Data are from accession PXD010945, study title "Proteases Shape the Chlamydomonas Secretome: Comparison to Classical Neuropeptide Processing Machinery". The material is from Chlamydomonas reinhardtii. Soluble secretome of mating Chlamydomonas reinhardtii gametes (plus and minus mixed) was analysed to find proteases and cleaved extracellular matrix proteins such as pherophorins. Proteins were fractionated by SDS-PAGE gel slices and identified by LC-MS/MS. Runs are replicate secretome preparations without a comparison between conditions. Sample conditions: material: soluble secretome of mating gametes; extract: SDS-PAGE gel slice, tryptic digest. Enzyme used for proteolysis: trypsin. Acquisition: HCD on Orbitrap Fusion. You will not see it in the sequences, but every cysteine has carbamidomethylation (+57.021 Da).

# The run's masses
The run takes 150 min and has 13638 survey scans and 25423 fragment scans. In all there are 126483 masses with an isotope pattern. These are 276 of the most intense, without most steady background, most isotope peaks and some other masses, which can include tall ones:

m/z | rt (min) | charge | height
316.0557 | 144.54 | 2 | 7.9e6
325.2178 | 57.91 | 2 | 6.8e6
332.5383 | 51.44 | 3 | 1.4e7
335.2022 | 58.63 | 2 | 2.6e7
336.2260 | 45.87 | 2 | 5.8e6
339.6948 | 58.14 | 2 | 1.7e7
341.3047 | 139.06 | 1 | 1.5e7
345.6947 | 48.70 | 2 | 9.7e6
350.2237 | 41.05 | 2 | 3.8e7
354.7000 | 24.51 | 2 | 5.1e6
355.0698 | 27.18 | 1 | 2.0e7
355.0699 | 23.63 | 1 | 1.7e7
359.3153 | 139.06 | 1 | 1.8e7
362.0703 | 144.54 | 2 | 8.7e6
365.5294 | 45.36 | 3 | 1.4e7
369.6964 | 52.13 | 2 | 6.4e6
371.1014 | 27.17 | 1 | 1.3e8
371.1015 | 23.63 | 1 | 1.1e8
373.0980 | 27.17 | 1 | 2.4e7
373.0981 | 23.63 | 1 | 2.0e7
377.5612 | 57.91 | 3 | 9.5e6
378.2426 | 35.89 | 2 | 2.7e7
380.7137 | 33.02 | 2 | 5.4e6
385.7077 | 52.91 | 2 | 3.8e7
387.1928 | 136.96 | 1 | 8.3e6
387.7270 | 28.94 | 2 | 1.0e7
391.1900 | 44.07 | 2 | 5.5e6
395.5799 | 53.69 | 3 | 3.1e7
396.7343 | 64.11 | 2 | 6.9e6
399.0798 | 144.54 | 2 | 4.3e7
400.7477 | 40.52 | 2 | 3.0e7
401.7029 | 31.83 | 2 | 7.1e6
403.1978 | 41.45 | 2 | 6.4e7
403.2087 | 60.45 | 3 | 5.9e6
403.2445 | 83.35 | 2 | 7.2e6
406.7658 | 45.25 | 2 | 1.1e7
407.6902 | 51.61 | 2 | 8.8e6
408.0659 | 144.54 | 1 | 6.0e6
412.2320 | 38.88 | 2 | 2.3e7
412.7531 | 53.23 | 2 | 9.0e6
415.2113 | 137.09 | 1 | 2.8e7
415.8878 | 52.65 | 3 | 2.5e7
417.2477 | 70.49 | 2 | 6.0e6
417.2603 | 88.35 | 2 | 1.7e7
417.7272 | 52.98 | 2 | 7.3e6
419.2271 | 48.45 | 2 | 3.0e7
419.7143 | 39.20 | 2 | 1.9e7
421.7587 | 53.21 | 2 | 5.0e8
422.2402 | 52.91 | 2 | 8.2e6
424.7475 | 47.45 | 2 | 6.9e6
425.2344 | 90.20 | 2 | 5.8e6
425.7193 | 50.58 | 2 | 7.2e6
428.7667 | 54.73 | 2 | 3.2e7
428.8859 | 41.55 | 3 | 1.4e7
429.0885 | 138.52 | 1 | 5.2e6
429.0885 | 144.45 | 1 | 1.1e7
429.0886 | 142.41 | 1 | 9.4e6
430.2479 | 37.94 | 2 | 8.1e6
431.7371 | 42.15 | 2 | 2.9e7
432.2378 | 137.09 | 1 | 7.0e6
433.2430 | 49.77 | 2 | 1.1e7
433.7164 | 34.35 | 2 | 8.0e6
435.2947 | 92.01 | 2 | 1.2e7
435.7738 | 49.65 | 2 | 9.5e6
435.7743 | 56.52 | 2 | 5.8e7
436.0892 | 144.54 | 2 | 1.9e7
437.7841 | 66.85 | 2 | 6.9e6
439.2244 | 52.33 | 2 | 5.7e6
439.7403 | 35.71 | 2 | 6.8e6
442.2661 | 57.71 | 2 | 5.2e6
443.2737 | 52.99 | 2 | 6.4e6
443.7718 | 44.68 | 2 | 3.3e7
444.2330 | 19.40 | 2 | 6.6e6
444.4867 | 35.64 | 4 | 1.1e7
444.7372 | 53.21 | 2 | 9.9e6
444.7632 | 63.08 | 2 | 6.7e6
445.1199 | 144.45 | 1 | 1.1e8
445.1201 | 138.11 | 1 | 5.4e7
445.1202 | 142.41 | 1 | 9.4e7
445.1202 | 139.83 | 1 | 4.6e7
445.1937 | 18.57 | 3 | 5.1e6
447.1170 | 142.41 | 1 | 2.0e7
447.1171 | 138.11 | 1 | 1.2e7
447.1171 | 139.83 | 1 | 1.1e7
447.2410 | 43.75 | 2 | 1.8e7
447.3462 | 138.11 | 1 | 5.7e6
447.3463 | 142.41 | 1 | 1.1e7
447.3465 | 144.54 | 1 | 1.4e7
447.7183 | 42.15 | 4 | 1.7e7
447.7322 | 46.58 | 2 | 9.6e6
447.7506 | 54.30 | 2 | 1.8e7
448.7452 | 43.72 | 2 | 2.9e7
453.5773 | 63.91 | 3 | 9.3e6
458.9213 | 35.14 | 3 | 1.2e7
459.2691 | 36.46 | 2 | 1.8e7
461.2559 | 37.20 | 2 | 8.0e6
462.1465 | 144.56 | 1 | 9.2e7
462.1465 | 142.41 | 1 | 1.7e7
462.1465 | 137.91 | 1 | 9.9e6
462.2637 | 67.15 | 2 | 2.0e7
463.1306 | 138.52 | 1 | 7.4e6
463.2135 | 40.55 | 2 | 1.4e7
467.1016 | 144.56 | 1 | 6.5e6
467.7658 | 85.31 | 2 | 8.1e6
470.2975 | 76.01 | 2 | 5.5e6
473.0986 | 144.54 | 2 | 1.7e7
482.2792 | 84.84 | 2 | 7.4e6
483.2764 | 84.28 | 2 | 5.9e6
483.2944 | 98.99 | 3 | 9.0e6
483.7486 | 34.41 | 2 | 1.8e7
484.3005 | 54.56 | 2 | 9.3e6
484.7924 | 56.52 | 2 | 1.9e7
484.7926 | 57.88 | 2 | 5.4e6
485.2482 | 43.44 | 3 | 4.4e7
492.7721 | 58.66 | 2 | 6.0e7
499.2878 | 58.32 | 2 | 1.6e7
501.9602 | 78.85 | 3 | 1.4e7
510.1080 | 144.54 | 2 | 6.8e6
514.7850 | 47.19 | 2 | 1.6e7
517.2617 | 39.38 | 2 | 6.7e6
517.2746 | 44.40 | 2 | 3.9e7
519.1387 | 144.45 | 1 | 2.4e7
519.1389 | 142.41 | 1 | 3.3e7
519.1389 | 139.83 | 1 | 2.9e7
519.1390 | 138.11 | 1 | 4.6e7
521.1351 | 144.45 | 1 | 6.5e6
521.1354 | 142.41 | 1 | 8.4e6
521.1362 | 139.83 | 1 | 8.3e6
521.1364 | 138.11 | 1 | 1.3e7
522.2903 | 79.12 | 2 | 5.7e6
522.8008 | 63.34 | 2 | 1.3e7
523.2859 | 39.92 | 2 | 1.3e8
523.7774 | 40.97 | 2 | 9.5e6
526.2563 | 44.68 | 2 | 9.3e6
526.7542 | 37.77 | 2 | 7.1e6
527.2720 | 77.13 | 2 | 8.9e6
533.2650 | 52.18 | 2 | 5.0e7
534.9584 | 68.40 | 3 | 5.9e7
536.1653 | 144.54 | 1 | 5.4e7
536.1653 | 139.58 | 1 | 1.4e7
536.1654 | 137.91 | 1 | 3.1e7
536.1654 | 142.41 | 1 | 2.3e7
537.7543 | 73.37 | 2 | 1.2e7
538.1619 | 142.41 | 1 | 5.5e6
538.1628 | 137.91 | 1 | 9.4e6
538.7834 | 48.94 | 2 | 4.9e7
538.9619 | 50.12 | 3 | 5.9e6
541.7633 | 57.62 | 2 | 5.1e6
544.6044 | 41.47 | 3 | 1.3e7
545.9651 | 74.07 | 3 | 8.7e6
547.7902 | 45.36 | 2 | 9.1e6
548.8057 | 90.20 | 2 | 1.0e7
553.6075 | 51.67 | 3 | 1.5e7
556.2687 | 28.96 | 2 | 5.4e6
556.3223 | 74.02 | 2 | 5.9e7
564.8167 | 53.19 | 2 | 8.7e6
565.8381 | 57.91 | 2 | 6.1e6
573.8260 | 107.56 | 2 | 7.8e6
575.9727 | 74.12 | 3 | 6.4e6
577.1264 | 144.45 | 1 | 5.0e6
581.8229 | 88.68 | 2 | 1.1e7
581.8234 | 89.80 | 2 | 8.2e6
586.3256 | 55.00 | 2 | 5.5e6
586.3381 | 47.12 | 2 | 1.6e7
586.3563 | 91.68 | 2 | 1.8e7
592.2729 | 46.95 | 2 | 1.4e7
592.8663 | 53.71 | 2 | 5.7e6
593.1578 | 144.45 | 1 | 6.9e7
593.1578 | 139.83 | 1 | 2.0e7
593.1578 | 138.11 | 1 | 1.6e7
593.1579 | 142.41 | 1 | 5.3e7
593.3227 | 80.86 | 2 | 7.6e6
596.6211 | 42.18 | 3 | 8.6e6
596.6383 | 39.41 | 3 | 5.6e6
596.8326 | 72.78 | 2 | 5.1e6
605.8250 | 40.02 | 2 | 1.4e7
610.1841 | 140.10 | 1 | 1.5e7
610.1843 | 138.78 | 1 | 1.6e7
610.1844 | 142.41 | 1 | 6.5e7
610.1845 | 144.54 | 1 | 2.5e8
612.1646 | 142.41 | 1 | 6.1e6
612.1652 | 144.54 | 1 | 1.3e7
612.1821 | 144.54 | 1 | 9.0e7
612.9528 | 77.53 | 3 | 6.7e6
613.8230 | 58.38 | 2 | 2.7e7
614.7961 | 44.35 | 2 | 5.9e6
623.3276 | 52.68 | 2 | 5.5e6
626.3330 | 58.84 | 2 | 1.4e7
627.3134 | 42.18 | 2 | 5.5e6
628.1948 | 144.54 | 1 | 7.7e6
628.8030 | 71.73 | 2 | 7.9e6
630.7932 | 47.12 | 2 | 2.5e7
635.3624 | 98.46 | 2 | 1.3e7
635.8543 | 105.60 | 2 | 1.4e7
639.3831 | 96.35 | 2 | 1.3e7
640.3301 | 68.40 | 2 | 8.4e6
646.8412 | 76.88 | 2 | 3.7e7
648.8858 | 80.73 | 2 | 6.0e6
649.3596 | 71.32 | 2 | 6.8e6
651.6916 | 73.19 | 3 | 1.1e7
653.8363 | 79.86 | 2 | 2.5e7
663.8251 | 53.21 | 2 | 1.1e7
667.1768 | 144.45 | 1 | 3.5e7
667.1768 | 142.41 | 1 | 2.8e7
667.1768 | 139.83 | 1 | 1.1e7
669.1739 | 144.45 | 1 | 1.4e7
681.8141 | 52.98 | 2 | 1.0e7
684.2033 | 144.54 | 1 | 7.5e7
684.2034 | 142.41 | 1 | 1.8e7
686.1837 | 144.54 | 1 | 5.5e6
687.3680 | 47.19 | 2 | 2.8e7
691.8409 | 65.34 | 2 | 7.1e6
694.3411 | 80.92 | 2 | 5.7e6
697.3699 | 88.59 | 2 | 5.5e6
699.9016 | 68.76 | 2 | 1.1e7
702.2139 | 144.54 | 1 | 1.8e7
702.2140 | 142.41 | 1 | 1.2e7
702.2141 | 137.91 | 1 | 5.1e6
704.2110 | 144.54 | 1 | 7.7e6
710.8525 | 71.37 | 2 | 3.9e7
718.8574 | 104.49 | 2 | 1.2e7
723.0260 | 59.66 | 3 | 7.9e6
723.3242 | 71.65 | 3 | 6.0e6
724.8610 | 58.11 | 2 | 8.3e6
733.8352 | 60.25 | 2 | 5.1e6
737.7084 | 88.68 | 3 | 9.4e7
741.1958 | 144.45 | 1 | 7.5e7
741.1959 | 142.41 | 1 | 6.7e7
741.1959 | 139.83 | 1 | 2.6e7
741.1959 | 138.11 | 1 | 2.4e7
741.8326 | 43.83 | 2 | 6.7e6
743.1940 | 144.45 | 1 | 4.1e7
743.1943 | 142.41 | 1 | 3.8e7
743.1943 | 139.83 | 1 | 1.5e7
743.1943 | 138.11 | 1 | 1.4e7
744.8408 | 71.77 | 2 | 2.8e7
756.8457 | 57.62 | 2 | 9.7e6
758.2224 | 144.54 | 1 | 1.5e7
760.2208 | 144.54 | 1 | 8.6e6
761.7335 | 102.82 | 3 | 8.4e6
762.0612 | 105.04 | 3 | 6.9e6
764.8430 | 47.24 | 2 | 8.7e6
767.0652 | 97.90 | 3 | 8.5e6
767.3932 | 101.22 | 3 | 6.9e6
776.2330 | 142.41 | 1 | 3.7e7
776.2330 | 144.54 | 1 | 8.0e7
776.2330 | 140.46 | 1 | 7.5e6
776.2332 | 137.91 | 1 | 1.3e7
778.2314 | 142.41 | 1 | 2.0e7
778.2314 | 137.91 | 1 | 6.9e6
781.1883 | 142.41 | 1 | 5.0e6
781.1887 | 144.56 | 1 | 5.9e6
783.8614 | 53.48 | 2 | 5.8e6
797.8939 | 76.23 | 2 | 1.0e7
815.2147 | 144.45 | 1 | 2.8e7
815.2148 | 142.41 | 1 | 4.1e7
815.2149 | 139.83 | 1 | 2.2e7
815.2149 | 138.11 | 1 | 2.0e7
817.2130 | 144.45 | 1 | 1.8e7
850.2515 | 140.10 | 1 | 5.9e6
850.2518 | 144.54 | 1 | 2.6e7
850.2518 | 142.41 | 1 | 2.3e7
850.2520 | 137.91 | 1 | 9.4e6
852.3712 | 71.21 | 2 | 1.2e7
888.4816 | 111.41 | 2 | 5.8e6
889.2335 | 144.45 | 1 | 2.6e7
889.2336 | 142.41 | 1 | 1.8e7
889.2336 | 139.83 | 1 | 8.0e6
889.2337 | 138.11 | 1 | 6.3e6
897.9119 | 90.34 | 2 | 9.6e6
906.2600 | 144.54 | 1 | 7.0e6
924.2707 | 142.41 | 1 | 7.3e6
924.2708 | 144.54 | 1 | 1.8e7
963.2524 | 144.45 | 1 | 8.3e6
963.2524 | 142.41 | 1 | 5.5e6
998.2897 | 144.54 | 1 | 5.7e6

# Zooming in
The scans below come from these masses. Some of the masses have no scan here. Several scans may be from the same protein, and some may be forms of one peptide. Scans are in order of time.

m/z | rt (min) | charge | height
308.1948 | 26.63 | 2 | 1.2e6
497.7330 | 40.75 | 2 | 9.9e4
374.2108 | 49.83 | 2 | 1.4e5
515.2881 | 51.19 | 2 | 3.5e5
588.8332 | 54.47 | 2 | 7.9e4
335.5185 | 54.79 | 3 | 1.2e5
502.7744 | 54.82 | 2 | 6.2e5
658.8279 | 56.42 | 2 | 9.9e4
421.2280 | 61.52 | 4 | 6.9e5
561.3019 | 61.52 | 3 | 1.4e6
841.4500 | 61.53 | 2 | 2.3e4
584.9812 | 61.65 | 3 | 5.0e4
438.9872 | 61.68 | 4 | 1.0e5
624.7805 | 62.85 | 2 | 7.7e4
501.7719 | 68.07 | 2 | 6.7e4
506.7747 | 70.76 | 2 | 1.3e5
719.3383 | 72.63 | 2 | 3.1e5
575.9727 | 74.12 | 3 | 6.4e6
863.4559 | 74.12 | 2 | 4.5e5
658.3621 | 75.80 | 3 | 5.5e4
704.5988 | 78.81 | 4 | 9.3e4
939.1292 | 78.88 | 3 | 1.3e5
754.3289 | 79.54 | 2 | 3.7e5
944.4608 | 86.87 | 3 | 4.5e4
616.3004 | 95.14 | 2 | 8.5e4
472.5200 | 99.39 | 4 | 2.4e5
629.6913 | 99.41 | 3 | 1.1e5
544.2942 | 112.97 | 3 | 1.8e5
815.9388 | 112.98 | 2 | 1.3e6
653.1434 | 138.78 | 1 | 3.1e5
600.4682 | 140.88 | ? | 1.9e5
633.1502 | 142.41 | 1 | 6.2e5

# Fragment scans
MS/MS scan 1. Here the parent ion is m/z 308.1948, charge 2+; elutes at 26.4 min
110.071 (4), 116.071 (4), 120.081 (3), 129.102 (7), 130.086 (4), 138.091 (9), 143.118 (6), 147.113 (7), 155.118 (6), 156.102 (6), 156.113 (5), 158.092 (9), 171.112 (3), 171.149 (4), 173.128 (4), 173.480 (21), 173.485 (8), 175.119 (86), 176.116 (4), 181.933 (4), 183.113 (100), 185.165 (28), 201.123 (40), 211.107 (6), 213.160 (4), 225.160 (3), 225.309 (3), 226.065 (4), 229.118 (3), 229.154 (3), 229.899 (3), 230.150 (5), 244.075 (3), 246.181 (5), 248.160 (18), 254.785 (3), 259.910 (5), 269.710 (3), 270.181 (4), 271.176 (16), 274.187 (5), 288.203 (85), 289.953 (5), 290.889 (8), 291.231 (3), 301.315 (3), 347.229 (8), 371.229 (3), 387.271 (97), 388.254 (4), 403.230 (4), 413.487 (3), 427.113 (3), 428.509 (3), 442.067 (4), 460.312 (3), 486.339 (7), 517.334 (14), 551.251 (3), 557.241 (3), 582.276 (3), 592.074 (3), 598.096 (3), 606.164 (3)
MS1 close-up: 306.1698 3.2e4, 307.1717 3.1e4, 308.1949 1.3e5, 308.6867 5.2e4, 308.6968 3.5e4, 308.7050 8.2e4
Peaks accounted for: nothing assigned
Hits: no reliable match

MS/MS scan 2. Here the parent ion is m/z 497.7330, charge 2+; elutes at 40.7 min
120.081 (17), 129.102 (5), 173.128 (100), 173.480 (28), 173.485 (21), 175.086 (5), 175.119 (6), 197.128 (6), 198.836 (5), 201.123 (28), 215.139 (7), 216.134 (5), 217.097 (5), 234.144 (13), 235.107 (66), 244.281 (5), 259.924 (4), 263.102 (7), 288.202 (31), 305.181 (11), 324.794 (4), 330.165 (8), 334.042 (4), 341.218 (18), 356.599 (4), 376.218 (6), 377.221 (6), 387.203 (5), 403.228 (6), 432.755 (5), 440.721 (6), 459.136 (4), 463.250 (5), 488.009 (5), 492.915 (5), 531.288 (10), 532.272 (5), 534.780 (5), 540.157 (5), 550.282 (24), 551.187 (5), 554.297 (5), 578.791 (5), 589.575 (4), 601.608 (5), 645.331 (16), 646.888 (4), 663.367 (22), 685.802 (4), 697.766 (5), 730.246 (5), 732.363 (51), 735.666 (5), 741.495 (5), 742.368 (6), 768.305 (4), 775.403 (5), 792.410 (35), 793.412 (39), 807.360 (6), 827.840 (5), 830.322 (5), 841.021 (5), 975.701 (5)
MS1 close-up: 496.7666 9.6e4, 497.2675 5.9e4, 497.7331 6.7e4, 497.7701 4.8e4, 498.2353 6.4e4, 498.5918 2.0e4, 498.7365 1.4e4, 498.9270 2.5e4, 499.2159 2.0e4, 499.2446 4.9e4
Peaks accounted for: y1+ 175.119, y2+ 288.202, y3+ 403.228, y4+ 531.288, y5+ 645.331, y6+ 732.363, b2+ 263.102, a2+ 235.107, immonium F 120.081
Hits:
1) DFSNQDLR [high]

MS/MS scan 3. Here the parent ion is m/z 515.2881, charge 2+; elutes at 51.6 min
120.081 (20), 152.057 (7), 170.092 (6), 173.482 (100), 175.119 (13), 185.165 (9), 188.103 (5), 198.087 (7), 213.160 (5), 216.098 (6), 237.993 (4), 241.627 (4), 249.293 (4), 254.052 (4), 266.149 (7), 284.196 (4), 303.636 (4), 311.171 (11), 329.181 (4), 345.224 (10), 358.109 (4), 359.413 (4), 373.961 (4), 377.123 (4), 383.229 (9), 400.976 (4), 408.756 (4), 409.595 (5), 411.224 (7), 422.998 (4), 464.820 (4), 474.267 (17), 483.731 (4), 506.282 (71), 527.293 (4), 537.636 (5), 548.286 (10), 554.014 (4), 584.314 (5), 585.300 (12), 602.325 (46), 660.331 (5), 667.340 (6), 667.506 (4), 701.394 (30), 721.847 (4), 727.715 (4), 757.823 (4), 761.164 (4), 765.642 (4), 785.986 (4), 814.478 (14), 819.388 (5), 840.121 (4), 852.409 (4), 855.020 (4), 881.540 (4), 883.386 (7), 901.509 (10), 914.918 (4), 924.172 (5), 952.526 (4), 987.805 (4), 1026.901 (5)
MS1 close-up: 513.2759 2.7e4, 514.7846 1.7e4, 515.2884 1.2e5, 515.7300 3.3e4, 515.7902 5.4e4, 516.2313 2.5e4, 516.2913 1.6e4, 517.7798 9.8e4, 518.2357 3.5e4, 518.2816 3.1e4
Peaks accounted for: y1+ 175.119, y3+ 345.224, y4+ 474.267, y5+ 602.325, y6+ 701.394, y7+ 814.478, y8+ 901.509, b2+ 216.098, b3+ 329.181, y5-H2O+ 584.314, y5-NH3+ 585.300, b2-H2O+ 198.087, b3-H2O+ 311.171, b4-NH3+ 411.224, b6-H2O+ 667.340, a2+ 188.103, prec-H2O++ 506.282, int. LV-CO 185.165, int. LV 213.160
Hits:
1) QSLVQEAVR [high]

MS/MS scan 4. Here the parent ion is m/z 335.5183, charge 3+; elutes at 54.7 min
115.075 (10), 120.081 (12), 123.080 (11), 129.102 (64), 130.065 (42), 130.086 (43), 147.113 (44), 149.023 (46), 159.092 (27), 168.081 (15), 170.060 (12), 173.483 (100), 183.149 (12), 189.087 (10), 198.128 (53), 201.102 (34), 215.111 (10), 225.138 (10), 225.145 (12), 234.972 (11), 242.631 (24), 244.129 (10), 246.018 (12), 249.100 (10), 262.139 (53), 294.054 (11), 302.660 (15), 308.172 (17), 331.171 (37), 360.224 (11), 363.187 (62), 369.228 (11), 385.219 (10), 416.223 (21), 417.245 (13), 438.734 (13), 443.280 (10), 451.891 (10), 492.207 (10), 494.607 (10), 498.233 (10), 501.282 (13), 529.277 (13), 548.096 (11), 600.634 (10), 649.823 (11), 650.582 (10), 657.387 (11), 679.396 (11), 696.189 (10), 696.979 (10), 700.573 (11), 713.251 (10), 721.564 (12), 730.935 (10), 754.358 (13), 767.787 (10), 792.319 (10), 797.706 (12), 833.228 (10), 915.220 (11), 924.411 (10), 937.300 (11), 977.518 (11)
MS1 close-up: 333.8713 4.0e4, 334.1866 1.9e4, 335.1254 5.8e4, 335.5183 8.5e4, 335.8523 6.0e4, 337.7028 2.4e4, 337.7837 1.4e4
Peaks accounted for: y1+ 147.113, y2+ 262.139, y3+ 363.187, b4+ 529.277, y1-H2O+ 129.102, y1-NH3+ 130.086, y2-H2O+ 244.129, a4+ 501.282, immonium W 159.092
Hits:
1) KVDWLTDK [high]

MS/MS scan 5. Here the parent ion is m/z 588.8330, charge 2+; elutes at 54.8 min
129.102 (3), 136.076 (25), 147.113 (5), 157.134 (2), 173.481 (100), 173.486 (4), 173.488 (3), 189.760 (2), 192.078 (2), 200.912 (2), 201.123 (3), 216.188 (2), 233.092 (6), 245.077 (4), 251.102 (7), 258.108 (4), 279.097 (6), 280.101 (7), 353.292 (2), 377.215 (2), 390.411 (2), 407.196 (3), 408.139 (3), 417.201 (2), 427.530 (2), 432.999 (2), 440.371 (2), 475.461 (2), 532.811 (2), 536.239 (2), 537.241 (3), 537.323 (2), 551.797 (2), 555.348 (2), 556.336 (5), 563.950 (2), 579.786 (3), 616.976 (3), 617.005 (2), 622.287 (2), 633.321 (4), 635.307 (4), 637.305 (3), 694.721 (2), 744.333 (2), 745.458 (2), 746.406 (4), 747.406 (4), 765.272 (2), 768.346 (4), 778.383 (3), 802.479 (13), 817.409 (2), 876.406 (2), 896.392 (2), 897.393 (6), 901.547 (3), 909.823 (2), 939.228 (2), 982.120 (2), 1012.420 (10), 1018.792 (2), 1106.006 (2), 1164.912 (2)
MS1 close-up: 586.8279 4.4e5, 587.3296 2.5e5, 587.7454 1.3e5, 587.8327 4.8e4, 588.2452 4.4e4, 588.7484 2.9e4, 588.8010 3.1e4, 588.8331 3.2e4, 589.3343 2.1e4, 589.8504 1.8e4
Peaks accounted for: y3+ 377.215, y7+ 745.458, y8+ 802.479, y9+ 901.547, b3-H2O+ 258.108
Hits:
1) SSTVGGVVITTR [fairly high]
Looks chimeric with: YDEMVEEMK, charge 2, m/z 587.24; its peaks: y1+ 147.113, b2+ 279.097, y3+ 407.196, b3+ 408.139, y4+ 536.239, y5+ 635.307

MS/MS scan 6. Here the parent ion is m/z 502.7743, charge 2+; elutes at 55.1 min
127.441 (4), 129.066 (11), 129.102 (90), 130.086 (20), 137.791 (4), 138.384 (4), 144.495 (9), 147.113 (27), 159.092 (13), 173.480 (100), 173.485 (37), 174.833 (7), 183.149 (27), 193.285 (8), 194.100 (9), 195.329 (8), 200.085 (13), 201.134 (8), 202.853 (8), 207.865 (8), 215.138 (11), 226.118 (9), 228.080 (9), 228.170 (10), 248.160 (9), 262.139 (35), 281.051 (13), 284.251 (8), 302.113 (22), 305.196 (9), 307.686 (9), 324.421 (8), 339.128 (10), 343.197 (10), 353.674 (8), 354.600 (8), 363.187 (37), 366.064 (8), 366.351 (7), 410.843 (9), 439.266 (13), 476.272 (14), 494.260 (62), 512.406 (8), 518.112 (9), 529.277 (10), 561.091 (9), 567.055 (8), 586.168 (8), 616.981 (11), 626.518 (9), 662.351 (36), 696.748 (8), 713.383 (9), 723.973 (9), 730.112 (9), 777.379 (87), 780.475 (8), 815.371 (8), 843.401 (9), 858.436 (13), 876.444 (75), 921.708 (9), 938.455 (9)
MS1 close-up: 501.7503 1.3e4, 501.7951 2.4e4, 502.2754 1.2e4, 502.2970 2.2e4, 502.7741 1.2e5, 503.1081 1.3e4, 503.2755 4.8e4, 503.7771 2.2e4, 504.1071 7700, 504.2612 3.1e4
Same neutral mass as scan 4, in a different charge state and at about the same time. The peaks in common include that scan's b4+, y1+, y2+ and y3+.
Peaks accounted for: y1+ 147.113, y2+ 262.139, y3+ 363.187, y4+ 476.272, y5+ 662.351, y6+ 777.379, y7+ 876.444, b2+ 228.170, b3+ 343.197, b4+ 529.277, b7+ 858.436, y1-H2O+ 129.102, y1-NH3+ 130.086, prec-NH3++ 494.260, int. LT 215.138, int. DW 302.113, immonium W 159.092
Hits:
1) KVDWLTDK [high]

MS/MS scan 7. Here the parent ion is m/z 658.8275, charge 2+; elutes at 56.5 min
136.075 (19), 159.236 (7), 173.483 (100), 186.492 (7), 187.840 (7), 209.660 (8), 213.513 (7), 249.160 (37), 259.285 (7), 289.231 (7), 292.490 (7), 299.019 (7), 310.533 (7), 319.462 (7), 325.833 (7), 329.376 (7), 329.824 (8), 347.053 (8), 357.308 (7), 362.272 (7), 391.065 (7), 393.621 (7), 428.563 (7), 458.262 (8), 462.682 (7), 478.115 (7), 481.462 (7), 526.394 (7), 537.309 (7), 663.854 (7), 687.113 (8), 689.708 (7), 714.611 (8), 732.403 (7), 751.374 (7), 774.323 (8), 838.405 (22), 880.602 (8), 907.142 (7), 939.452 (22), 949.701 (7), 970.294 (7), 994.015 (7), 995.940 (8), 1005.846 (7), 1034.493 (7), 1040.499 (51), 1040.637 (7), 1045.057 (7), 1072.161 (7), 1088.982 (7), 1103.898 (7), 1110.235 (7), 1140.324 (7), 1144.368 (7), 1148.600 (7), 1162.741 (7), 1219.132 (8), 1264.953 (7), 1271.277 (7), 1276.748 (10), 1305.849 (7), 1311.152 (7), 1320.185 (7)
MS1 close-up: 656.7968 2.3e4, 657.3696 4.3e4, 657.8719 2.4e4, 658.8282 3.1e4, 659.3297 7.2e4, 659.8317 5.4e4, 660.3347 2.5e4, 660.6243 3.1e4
Peaks accounted for: y6+ 751.374, y7+ 838.405, y8+ 939.452, y9+ 1040.499, a2+ 249.160, immonium Y 136.075
Hits:
1) YITTSGNYEIR [fairly high]

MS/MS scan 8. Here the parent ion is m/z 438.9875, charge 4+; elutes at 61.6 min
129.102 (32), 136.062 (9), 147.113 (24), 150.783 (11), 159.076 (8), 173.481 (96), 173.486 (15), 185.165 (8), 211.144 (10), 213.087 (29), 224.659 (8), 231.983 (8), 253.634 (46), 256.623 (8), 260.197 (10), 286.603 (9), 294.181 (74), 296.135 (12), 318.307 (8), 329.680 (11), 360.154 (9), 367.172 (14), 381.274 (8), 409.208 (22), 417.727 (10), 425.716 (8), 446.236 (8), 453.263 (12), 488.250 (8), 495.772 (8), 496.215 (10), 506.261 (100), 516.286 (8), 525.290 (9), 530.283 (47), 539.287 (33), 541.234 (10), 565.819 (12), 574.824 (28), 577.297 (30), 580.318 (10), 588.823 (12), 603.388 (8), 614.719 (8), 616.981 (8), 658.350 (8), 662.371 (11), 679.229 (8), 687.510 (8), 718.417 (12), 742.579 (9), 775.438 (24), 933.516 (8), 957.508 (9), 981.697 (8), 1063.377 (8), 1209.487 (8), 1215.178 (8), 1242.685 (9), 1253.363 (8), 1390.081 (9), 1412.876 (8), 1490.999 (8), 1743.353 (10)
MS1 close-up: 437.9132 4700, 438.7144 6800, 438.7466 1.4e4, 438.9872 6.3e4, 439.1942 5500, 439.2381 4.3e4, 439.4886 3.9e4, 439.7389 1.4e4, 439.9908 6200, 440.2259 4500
Peaks accounted for: y1+ 147.113, y2+ 294.181, y3+ 409.208, y4+ 506.261, y4++ 253.634, y5+ 577.297, b2+ 159.076, b3+ 296.135, b4+ 367.172, b5+ 496.215, b8++ 417.727, b9+ 933.516, b10++ 495.772, b11++ 539.287, b12++ 588.823, y1-H2O+ 129.102, y4-H2O+ 488.250, y6-H2O+ 658.350, y6-H2O++ 329.680, b11-H2O++ 530.283, int. PL 211.144, int. PD 213.087, int. PDF 360.154
Hits:
1) ASHAEKPLVGSVAPDFK [high]

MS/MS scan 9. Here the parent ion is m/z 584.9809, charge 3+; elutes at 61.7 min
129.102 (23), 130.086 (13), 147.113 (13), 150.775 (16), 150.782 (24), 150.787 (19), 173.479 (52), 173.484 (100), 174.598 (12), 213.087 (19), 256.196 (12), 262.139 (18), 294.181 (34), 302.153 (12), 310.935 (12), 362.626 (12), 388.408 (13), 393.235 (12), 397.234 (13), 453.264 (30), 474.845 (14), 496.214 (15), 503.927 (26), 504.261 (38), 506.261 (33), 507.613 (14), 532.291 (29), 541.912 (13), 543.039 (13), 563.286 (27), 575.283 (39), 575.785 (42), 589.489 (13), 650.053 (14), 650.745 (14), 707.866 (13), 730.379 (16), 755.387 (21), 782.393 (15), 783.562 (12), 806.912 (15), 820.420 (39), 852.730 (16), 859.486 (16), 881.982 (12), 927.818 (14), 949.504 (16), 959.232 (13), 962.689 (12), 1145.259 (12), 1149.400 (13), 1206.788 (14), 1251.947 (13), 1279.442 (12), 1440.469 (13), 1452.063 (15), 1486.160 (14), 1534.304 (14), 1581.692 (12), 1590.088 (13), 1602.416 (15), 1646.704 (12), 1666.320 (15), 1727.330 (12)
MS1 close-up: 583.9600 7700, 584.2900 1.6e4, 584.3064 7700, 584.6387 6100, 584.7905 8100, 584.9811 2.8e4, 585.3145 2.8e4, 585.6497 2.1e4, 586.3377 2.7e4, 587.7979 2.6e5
Same neutral mass as scan 8, at another charge and at about the same time. The peaks in common include scan 8's b5+, y1+, y2+ and y4+.
Peaks accounted for: y1+ 147.113, y2+ 294.181, y4+ 506.261, y8+ 820.420, y15+++ 532.291, b5+ 496.214, b15++ 730.379, y1-H2O+ 129.102, y1-NH3+ 130.086
Hits:
1) ASHAEKPLVGSVAPDFK [fairly high]

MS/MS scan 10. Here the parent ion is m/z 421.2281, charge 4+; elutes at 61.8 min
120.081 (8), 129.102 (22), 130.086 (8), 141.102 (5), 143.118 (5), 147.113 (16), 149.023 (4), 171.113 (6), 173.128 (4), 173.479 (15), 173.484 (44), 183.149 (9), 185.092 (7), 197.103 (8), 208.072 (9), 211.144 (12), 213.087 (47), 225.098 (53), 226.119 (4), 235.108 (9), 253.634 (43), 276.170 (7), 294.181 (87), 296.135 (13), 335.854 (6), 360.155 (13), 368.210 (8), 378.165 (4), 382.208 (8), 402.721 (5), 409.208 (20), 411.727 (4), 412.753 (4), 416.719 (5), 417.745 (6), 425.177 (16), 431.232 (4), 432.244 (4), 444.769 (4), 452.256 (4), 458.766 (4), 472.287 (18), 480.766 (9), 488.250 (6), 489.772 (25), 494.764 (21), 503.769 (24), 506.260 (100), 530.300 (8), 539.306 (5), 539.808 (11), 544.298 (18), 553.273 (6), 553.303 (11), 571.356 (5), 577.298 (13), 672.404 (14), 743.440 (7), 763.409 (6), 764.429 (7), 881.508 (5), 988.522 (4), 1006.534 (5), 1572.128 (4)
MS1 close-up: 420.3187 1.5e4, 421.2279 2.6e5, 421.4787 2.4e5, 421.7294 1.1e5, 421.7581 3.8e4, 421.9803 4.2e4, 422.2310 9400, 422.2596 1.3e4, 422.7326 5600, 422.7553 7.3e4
Compared with scan 9, this peptide measures about 71.04 Da lighter. Shared peaks include scan 9's y1+, y2+ and y4+. Shifted by that mass: that scan's b5+ to 425.177 (b4+ here).
Peaks accounted for: y1+ 147.113, y2+ 294.181, y3+ 409.208, y4+ 506.260, y4++ 253.634, y5+ 577.298, b2+ 225.098, b3+ 296.135, b4+ 425.177, b5+ 553.273, b7+ 763.409, b7++ 382.208, b10+ 1006.534, b10++ 503.769, b11++ 553.303, y1-H2O+ 129.102, y1-NH3+ 130.086, y2-H2O+ 276.170, y4-H2O+ 488.250, b10-H2O+ 988.522, b10-H2O++ 494.764, b11-H2O++ 544.298, a2+ 197.103, int. VA-CO 143.118, int. VA 171.113, int. PL-CO 183.149, int. PD-CO 185.092, int. PL 211.144, int. PD 213.087, int. PDF 360.155, immonium F 120.081
Hits:
1) SHAEKPLVGSVAPDFK [high]

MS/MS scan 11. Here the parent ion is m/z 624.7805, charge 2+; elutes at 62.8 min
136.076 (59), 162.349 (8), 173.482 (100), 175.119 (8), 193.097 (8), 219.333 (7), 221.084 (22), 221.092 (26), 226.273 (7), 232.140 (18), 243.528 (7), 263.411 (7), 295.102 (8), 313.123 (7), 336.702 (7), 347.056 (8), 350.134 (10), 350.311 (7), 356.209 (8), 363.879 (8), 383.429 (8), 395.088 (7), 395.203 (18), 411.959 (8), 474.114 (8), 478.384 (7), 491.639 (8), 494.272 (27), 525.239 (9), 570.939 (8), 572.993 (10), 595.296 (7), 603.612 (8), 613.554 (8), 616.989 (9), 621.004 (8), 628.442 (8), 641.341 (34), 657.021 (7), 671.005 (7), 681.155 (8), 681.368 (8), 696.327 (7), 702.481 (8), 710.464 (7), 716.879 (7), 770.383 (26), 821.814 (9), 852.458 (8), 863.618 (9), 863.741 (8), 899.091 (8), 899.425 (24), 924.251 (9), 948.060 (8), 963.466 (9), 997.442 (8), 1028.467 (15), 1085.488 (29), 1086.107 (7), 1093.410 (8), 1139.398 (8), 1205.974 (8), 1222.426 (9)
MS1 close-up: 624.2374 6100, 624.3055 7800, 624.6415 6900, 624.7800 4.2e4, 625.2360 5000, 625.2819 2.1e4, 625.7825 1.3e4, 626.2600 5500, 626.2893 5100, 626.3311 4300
Peaks accounted for: y1+ 175.119, y2+ 232.140, y3+ 395.203, y4+ 494.272, y5+ 641.341, y6+ 770.383, y7+ 899.425, y8+ 1028.467, y9+ 1085.488, b2+ 221.092, b3+ 350.134, a2+ 193.097, immonium Y 136.076
Hits:
1) YGEEEFVYGR [high]

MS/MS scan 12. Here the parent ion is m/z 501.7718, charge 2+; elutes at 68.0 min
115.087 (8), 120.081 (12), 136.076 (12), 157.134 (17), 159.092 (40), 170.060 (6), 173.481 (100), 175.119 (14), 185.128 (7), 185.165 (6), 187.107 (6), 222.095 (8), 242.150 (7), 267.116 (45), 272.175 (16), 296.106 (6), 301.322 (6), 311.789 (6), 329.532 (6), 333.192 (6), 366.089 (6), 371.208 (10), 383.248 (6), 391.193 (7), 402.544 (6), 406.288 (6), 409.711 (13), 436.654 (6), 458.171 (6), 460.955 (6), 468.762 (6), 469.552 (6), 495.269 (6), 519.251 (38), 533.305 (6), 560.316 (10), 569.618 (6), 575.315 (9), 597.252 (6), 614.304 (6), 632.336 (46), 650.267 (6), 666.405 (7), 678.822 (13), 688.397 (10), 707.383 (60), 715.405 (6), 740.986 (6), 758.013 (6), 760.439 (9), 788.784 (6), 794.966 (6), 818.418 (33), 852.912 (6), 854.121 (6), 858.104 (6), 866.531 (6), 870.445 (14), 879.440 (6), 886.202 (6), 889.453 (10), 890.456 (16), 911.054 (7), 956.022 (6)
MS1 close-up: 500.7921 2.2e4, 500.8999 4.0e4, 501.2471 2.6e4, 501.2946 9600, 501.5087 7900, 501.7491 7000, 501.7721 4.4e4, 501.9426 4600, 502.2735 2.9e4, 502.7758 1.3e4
Peaks accounted for: y1+ 175.119, y3+ 391.193, y4+ 519.251, y5+ 632.336, y6+ 818.418, y6++ 409.711, y7+ 889.453, b2+ 185.128, b3+ 371.208, a2+ 157.134, immonium W 159.092
Hits:
1) LAWIQTDR [high]

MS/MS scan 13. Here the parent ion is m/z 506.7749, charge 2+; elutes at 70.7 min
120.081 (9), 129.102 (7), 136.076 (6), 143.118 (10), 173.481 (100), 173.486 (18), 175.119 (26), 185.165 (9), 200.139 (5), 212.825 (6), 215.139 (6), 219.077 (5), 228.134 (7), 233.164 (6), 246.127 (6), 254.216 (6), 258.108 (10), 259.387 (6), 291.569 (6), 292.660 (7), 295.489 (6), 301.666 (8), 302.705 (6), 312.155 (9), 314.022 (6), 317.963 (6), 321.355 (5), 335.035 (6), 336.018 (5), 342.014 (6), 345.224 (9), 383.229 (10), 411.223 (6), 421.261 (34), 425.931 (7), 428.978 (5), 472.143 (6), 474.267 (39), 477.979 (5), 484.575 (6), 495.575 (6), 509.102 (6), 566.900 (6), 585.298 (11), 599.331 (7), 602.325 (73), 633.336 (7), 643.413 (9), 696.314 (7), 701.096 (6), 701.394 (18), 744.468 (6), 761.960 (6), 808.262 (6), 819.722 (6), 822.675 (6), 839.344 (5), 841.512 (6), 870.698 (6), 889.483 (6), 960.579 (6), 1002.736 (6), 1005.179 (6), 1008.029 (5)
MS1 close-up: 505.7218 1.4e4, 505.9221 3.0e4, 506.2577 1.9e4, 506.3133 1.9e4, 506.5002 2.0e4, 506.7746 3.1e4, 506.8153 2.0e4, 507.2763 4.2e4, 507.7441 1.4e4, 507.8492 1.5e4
Compared with scan 3, the neutral mass is about 17.03 Da lighter. The peaks in common include that scan's y1+, y3+, y4+, y5+ and y6+. Moved by the same mass: that scan's b3+ to 312.155.
Peaks accounted for: y1+ 175.119, y3+ 345.224, y4+ 474.267, y5+ 602.325, y5++ 301.666, y6+ 701.394, b3+ 312.155, b4+ 411.223, y5-NH3+ 585.298, y5-H2O++ 292.660, a4+ 383.229
Hits:
1) [Gln->pyro-Glu]-QSLVQEAVR [high]

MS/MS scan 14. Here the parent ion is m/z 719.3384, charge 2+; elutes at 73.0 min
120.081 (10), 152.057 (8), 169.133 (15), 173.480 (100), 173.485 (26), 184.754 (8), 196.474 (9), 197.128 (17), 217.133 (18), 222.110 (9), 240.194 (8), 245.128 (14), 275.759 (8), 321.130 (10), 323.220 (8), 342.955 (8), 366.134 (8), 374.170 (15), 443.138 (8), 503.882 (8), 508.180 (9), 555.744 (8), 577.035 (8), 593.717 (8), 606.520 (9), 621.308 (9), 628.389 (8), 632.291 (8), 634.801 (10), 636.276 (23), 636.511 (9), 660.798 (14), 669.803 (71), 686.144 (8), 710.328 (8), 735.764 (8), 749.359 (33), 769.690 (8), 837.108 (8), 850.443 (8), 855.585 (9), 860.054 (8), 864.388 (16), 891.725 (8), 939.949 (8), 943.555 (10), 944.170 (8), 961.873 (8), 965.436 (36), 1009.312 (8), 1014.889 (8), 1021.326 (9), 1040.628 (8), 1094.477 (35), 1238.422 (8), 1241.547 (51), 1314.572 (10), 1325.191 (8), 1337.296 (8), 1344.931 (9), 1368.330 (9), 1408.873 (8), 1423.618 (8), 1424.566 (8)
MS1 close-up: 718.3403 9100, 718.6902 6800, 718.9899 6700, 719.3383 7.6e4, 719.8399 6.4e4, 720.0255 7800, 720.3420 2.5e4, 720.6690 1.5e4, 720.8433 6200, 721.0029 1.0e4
Peaks accounted for: y5+ 636.276, y6+ 749.359, y7+ 864.388, y8+ 965.436, y9+ 1094.477, y10+ 1241.547, y11++ 669.803, b2+ 197.128, y11-H2O++ 660.798, a2+ 169.133, prec-H2O++ 710.328, int. PFE 374.170, immonium F 120.081
Hits:
1) VPFETDLAETCR [high]

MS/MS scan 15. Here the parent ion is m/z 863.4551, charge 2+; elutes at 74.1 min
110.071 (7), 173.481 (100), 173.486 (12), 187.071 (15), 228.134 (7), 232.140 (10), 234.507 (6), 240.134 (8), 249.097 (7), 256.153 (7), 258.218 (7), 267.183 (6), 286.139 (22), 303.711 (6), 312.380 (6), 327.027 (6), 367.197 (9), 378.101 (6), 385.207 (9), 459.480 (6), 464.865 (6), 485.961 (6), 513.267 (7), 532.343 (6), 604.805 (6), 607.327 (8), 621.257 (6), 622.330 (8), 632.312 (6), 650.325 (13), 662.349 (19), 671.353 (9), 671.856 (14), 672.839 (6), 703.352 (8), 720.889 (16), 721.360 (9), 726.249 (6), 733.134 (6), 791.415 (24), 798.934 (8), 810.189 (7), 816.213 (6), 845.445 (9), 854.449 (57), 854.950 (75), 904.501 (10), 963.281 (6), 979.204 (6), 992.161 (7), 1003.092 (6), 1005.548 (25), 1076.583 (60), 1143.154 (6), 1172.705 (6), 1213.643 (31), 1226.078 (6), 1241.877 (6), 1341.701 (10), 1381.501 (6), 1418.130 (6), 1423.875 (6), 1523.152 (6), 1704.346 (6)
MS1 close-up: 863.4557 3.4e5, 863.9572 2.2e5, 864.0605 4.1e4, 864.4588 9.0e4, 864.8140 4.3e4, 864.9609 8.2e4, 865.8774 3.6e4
Peaks accounted for: y2+ 232.140, y7+ 791.415, y8+ 904.501, y9+ 1005.548, y10+ 1076.583, y11+ 1213.643, y11++ 607.327, y12+ 1341.701, y12++ 671.353, y13++ 720.889, y15++ 798.934, b2+ 187.071, b3+ 286.139, b4+ 385.207, b5+ 513.267, b6+ 650.325, b7+ 721.360, y12-H2O++ 662.349, b4-H2O+ 367.197, b6-H2O+ 632.312, b7-H2O+ 703.352, a6+ 622.330, prec-H2O++ 854.449, int. VQ 228.134, immonium H 110.071, y12++ 13C 671.856, prec-H2O++ 13C 854.950
Hits:
1) EGVVQHATINNLAFGR [high]

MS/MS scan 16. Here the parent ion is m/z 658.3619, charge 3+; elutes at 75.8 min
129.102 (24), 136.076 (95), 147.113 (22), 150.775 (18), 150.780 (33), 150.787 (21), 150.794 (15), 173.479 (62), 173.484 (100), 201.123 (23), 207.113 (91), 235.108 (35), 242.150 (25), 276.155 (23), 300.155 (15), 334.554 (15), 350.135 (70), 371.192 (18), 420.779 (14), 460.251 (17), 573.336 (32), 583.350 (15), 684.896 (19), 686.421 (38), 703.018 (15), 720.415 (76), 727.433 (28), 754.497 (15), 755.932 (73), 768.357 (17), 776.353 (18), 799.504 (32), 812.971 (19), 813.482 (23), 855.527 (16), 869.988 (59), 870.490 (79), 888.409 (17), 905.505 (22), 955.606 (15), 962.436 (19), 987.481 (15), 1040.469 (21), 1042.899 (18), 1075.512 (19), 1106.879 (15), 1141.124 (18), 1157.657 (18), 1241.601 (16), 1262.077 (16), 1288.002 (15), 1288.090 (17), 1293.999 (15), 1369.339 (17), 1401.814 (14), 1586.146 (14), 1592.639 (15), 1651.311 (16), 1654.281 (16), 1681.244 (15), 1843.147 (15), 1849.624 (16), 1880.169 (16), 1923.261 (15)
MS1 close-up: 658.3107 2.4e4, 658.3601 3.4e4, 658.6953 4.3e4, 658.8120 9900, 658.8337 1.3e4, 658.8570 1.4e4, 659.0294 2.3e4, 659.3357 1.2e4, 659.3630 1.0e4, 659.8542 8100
Peaks accounted for: y1+ 147.113, y7+ 727.433, y8+ 855.527, y13++ 684.896, y14++ 720.415, y15++ 755.932, y17++ 869.988, y18++ 905.505, b2+ 235.108, b3+ 350.135, y1-H2O+ 129.102, y11-H2O++ 583.350, a2+ 207.113, int. ADL 300.155, int. ADLA 371.192, immonium Y 136.076, y17++ 13C 870.490
Hits:
1) YADLAAANQTVKPVAEAIK [high]
Looks chimeric with: ECQVLILSPTR, charge 2, m/z 658.36; its peaks: y4+ 460.251, y5+ 573.336, y6+ 686.421, y7+ 799.504

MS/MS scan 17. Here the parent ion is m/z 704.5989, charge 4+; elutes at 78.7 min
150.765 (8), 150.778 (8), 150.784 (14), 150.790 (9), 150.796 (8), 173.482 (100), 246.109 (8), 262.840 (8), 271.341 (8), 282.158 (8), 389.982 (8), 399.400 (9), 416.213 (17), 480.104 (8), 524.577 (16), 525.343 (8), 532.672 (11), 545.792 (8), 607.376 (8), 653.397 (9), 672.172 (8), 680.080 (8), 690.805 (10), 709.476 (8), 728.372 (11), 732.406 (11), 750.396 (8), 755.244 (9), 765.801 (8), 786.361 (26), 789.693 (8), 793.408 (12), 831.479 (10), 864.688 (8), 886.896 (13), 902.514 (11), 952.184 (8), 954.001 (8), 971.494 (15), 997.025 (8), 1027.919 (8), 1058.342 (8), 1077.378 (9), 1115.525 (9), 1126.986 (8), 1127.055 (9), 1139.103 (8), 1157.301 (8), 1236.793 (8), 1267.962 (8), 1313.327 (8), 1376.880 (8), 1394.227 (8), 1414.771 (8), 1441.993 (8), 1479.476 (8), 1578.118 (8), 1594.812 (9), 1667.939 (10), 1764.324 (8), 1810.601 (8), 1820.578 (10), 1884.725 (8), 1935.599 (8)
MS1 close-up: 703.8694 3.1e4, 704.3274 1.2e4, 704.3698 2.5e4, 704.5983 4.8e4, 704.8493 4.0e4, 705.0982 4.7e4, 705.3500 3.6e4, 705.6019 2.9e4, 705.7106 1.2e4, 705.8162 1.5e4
Peaks accounted for: y4+ 416.213, y9+ 971.494, y14++ 786.361, y14+++ 524.577, y16++ 886.896, b5+ 525.343, b6+ 653.397, y6-H2O+ 728.372
Hits:
1) VLQAIQYVQSNPDEVCPAGW[Oxidation]KPGDK [low]

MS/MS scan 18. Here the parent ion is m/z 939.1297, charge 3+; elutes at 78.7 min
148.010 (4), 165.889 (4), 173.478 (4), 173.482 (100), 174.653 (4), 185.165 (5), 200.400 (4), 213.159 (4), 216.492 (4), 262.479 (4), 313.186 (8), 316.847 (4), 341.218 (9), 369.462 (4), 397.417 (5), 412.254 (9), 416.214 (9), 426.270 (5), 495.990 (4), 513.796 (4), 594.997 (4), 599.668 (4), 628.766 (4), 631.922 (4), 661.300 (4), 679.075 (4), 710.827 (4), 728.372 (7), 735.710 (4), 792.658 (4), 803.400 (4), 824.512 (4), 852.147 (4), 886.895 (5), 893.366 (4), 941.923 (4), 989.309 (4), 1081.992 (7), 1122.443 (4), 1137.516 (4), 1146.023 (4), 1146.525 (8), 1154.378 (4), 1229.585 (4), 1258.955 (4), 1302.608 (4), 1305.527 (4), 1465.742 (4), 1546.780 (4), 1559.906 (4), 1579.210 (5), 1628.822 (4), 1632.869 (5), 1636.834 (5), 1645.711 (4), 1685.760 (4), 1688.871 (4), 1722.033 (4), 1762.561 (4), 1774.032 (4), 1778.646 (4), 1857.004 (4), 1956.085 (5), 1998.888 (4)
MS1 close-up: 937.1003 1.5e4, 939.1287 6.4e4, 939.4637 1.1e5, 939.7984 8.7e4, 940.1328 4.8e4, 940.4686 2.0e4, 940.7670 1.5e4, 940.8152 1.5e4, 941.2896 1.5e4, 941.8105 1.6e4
Peaks accounted for: y4+ 416.214, y7+ 803.400, y15+ 1685.760, y16++ 886.895, y19++ 1081.992, y20++ 1146.023, b2+ 213.159, b3+ 341.218, b4+ 412.254, y6-H2O+ 728.372, y17-H2O++ 941.923, y20-NH3++ 1137.516, a2+ 185.165, int. LQA 313.186, int. LQAI 426.270, y20++ 13C 1146.525
Hits:
1) VLQAIQYVQSNPDEVCPAGW[Oxidation]KPGDK [low]

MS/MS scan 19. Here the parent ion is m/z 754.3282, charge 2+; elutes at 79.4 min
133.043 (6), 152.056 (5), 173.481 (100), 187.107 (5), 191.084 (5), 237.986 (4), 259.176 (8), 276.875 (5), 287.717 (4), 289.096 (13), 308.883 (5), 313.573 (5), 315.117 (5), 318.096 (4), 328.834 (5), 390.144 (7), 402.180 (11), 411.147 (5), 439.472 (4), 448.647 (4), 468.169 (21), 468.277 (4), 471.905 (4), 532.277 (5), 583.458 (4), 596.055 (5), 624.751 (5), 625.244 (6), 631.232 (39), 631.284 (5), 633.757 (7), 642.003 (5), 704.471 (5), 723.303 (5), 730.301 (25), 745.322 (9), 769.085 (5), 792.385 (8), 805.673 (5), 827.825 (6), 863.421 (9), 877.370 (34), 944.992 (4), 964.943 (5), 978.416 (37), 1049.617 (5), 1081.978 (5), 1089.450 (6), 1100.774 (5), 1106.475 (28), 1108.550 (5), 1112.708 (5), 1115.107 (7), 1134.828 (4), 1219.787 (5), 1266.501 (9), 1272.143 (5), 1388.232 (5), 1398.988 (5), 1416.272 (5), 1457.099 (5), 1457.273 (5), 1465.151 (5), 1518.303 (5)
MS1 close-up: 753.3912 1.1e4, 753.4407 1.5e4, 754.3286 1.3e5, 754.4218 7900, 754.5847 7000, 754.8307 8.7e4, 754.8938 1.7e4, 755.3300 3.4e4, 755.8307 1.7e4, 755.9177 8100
Peaks accounted for: nothing assigned
Hits: no reliable match

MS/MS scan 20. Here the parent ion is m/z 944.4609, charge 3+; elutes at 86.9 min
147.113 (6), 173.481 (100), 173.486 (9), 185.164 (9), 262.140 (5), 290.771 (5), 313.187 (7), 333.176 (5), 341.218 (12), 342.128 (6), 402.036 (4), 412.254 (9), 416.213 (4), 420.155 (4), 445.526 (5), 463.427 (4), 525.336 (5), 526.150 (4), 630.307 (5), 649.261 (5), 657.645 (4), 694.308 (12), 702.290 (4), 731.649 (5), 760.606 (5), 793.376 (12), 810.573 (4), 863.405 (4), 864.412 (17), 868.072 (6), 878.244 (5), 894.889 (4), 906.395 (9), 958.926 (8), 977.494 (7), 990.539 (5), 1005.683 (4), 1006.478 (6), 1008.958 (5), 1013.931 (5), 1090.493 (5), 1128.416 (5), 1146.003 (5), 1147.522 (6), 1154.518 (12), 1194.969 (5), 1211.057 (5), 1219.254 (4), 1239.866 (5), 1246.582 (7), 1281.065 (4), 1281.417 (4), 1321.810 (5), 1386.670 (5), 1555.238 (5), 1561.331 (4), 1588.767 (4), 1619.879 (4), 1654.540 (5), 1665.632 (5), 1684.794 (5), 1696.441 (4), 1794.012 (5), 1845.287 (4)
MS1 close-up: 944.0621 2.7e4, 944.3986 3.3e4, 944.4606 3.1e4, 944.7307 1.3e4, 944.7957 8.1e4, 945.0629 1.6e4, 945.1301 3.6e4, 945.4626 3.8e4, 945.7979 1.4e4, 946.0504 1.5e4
Peaks accounted for: y1+ 147.113, y2+ 262.140, y4+ 416.213, y10+ 1147.522, y11+ 1246.582, y16++ 894.889, y17++ 958.926, b3+ 341.218, b4+ 412.254, b5+ 525.336, a2+ 185.164
Hits:
1) VLQAIQYVQSNPDEVCPAGW[Dioxidation]KPGDK [very low]

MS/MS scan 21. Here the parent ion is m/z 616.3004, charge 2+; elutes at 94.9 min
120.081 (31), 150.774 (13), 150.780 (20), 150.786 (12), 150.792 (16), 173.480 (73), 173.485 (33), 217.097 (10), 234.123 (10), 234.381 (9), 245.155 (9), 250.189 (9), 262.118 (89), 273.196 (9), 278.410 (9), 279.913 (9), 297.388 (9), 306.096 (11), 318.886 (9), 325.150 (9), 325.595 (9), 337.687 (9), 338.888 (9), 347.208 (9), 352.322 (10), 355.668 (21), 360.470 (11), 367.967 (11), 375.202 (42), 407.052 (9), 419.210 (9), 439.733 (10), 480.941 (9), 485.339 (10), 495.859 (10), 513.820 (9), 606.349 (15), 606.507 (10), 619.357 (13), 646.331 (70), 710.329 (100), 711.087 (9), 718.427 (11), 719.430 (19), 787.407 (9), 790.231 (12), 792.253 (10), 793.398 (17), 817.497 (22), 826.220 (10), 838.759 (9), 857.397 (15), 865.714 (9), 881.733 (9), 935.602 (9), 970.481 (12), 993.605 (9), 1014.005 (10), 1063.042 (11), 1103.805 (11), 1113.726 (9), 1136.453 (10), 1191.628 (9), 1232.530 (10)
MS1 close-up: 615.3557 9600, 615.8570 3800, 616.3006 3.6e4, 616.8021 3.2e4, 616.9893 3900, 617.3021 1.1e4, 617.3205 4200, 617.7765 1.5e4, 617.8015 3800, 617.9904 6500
Peaks accounted for: y6+ 710.329, y6++ 355.668, y7+ 857.397, y8+ 970.481, b2+ 262.118, b3+ 375.202, y6-CH4SO+ 646.331, y7-CH4SO+ 793.398, a2+ 234.123, a3+ 347.208, immonium F 120.081
Hits:
1) FNLFPGYM[Oxidation]AR [fairly high]

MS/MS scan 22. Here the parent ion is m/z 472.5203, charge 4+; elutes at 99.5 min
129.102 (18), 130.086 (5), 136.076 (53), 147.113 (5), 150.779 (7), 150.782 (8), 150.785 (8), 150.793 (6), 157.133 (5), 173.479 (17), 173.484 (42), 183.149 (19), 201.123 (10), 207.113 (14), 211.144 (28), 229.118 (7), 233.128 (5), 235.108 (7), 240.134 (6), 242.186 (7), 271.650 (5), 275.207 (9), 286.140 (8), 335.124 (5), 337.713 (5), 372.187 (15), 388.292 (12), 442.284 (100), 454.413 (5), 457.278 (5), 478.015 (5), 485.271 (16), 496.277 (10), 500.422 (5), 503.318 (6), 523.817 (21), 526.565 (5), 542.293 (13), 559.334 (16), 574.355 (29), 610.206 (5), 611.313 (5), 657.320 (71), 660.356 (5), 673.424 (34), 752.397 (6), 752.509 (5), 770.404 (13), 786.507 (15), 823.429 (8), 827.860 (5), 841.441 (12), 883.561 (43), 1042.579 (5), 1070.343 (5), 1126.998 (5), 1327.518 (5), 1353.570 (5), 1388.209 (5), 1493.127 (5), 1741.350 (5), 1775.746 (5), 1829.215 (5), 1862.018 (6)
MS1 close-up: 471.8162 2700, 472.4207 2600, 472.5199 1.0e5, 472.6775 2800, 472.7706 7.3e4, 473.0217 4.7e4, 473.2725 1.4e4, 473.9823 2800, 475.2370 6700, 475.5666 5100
Peaks accounted for: y1+ 147.113, y2+ 275.207, y3+ 388.292, y4+ 503.318, y5+ 574.355, y6+ 673.424, y7+ 786.507, y8+ 883.561, y8++ 442.284, y9++ 523.817, y10++ 559.334, b4+ 372.187, b5+ 485.271, b6+ 542.293, b6++ 271.650, b7+ 657.320, b8+ 770.404, b9+ 841.441, y1-H2O+ 129.102, y1-NH3+ 130.086, b2-H2O+ 240.134, b8-H2O+ 752.397, b9-H2O+ 823.429, a5+ 457.278, int. PL-CO 183.149, int. DL-CO 201.123, int. AY-CO 207.113, int. PL 211.144, int. DL 229.118, int. AY 235.108, int. LK 242.186, int. LGD 286.140, int. PLVAD 496.277, immonium Y 136.076
Hits:
1) KEGGLGDLAYPLVADLKK [high]

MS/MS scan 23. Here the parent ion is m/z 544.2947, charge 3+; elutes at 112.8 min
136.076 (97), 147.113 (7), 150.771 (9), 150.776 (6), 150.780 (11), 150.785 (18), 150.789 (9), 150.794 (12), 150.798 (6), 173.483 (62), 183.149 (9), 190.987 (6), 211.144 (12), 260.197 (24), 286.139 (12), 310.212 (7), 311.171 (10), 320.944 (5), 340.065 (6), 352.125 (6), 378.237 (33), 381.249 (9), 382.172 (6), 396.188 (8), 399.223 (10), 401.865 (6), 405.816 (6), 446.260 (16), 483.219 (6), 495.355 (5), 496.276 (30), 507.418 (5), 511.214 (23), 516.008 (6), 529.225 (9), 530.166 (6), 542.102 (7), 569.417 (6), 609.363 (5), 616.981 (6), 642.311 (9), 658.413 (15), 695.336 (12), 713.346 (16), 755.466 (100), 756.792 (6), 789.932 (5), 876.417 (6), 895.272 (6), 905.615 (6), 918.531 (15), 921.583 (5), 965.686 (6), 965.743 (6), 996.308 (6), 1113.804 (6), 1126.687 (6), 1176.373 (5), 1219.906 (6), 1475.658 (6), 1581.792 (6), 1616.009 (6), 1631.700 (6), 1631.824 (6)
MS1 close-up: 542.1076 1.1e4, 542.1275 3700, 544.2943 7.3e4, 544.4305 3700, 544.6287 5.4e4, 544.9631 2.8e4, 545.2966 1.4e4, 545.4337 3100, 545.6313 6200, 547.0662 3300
Peaks accounted for: y1+ 147.113, y2+ 260.197, y4+ 446.260, y6+ 658.413, y7+ 755.466, y7++ 378.237, y8+ 918.531, b6+ 529.225, b7+ 642.311, b8+ 713.346, b9+ 876.417, b5-H2O+ 396.188, b6-H2O+ 511.214, b8-H2O+ 695.336, int. PL-CO 183.149, int. PL 211.144, int. LGD 286.139, int. PLV 310.212, int. PLVA 381.249, int. LGDL 399.223, int. PLVAD 496.276, int. PLVADL 609.363, immonium Y 136.076
Hits:
1) EGGLGDLAYPLVADLK [high]

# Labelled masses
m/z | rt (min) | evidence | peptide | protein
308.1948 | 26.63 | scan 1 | unassigned | -
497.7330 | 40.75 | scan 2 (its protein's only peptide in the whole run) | DFSNQDLR | Uncharacterized protein (A8J6G0) (rests on one peptide)
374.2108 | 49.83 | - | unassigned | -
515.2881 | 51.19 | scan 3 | QSLVQEAVR | NADP-dependent oxidoreductase domain-containing protein (A0A2K3DBZ5)
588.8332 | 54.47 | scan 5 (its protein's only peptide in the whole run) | SSTVGGVVITTR | Uncharacterized protein (A0A2K3DZ68) (rests on one peptide)
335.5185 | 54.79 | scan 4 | KVDWLTDK | RNA helicase (A0A2K3DQS2)
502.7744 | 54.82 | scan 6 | KVDWLTDK | RNA helicase (A0A2K3DQS2)
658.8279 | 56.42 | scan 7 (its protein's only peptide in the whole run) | YITTSGNYEIR | Uncharacterized protein (A8HXA2) (rests on one peptide)
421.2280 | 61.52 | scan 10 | SHAEKPLVGSVAPDFK | thioredoxin peroxidase
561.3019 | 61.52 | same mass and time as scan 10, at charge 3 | SHAEKPLVGSVAPDFK | thioredoxin peroxidase
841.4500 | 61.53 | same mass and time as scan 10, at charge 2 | SHAEKPLVGSVAPDFK | thioredoxin peroxidase
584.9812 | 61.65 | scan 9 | ASHAEKPLVGSVAPDFK | thioredoxin peroxidase
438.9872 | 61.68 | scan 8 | ASHAEKPLVGSVAPDFK | thioredoxin peroxidase
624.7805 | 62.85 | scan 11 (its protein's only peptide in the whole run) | YGEEEFVYGR | Protein kinase domain-containing protein (A0A2K3DDU7) (rests on one peptide)
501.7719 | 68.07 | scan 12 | LAWIQTDR | thioredoxin peroxidase
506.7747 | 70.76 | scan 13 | [Gln->pyro-Glu]-QSLVQEAVR | NADP-dependent oxidoreductase domain-containing protein (A0A2K3DBZ5)
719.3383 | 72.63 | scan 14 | VPFETDLAETCR | NADP-dependent oxidoreductase domain-containing protein (A0A2K3DBZ5)
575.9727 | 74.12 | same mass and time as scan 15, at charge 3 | EGVVQHATINNLAFGR | thioredoxin peroxidase
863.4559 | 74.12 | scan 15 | EGVVQHATINNLAFGR | thioredoxin peroxidase
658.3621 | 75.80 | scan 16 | YADLAAANQTVKPVAEAIK | Pyrroline-5-carboxylate reductase catalytic N-terminal domain-containing protein (A8IUR7)
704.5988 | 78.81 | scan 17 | VLQAIQYVQSNPDEVCPAGW[Oxidation]KPGDK (only a guess) | thioredoxin peroxidase, if the peptide is right
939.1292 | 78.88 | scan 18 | VLQAIQYVQSNPDEVCPAGW[Oxidation]KPGDK (only a guess) | thioredoxin peroxidase, if the peptide is right
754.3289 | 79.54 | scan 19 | unassigned | -
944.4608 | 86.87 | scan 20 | VLQAIQYVQSNPDEVCPAGW[Dioxidation]KPGDK (only a guess) | thioredoxin peroxidase, if the peptide is right
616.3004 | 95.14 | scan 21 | FNLFPGYM[Oxidation]AR | NADP-dependent oxidoreductase domain-containing protein (A0A2K3DBZ5)
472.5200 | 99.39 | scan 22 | KEGGLGDLAYPLVADLKK | thioredoxin peroxidase
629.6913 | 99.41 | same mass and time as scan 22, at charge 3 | KEGGLGDLAYPLVADLKK | thioredoxin peroxidase
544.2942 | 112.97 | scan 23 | EGGLGDLAYPLVADLK | thioredoxin peroxidase
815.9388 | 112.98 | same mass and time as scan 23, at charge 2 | EGGLGDLAYPLVADLK | thioredoxin peroxidase
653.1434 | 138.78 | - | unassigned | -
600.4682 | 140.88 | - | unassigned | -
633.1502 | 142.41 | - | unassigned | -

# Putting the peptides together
- Scans 3, 13, 14 and 21: 3 peptides of NADP-dependent oxidoreductase domain-containing protein (CHLRE_10g461900v5, A0A2K3DBZ5). These scans cover residues 259-270, 304-313 and 316-324 of its 398 residues.
- Scans 8, 9, 10, 12, 15, 22 and 23: 6 peptides of Peroxiredoxin (thioredoxin peroxidase, Q9FE86). These scans cover residues 38-54, 122-147 and 172-187 of its 235 residues. Scans 17, 18 and 20 may belong here too.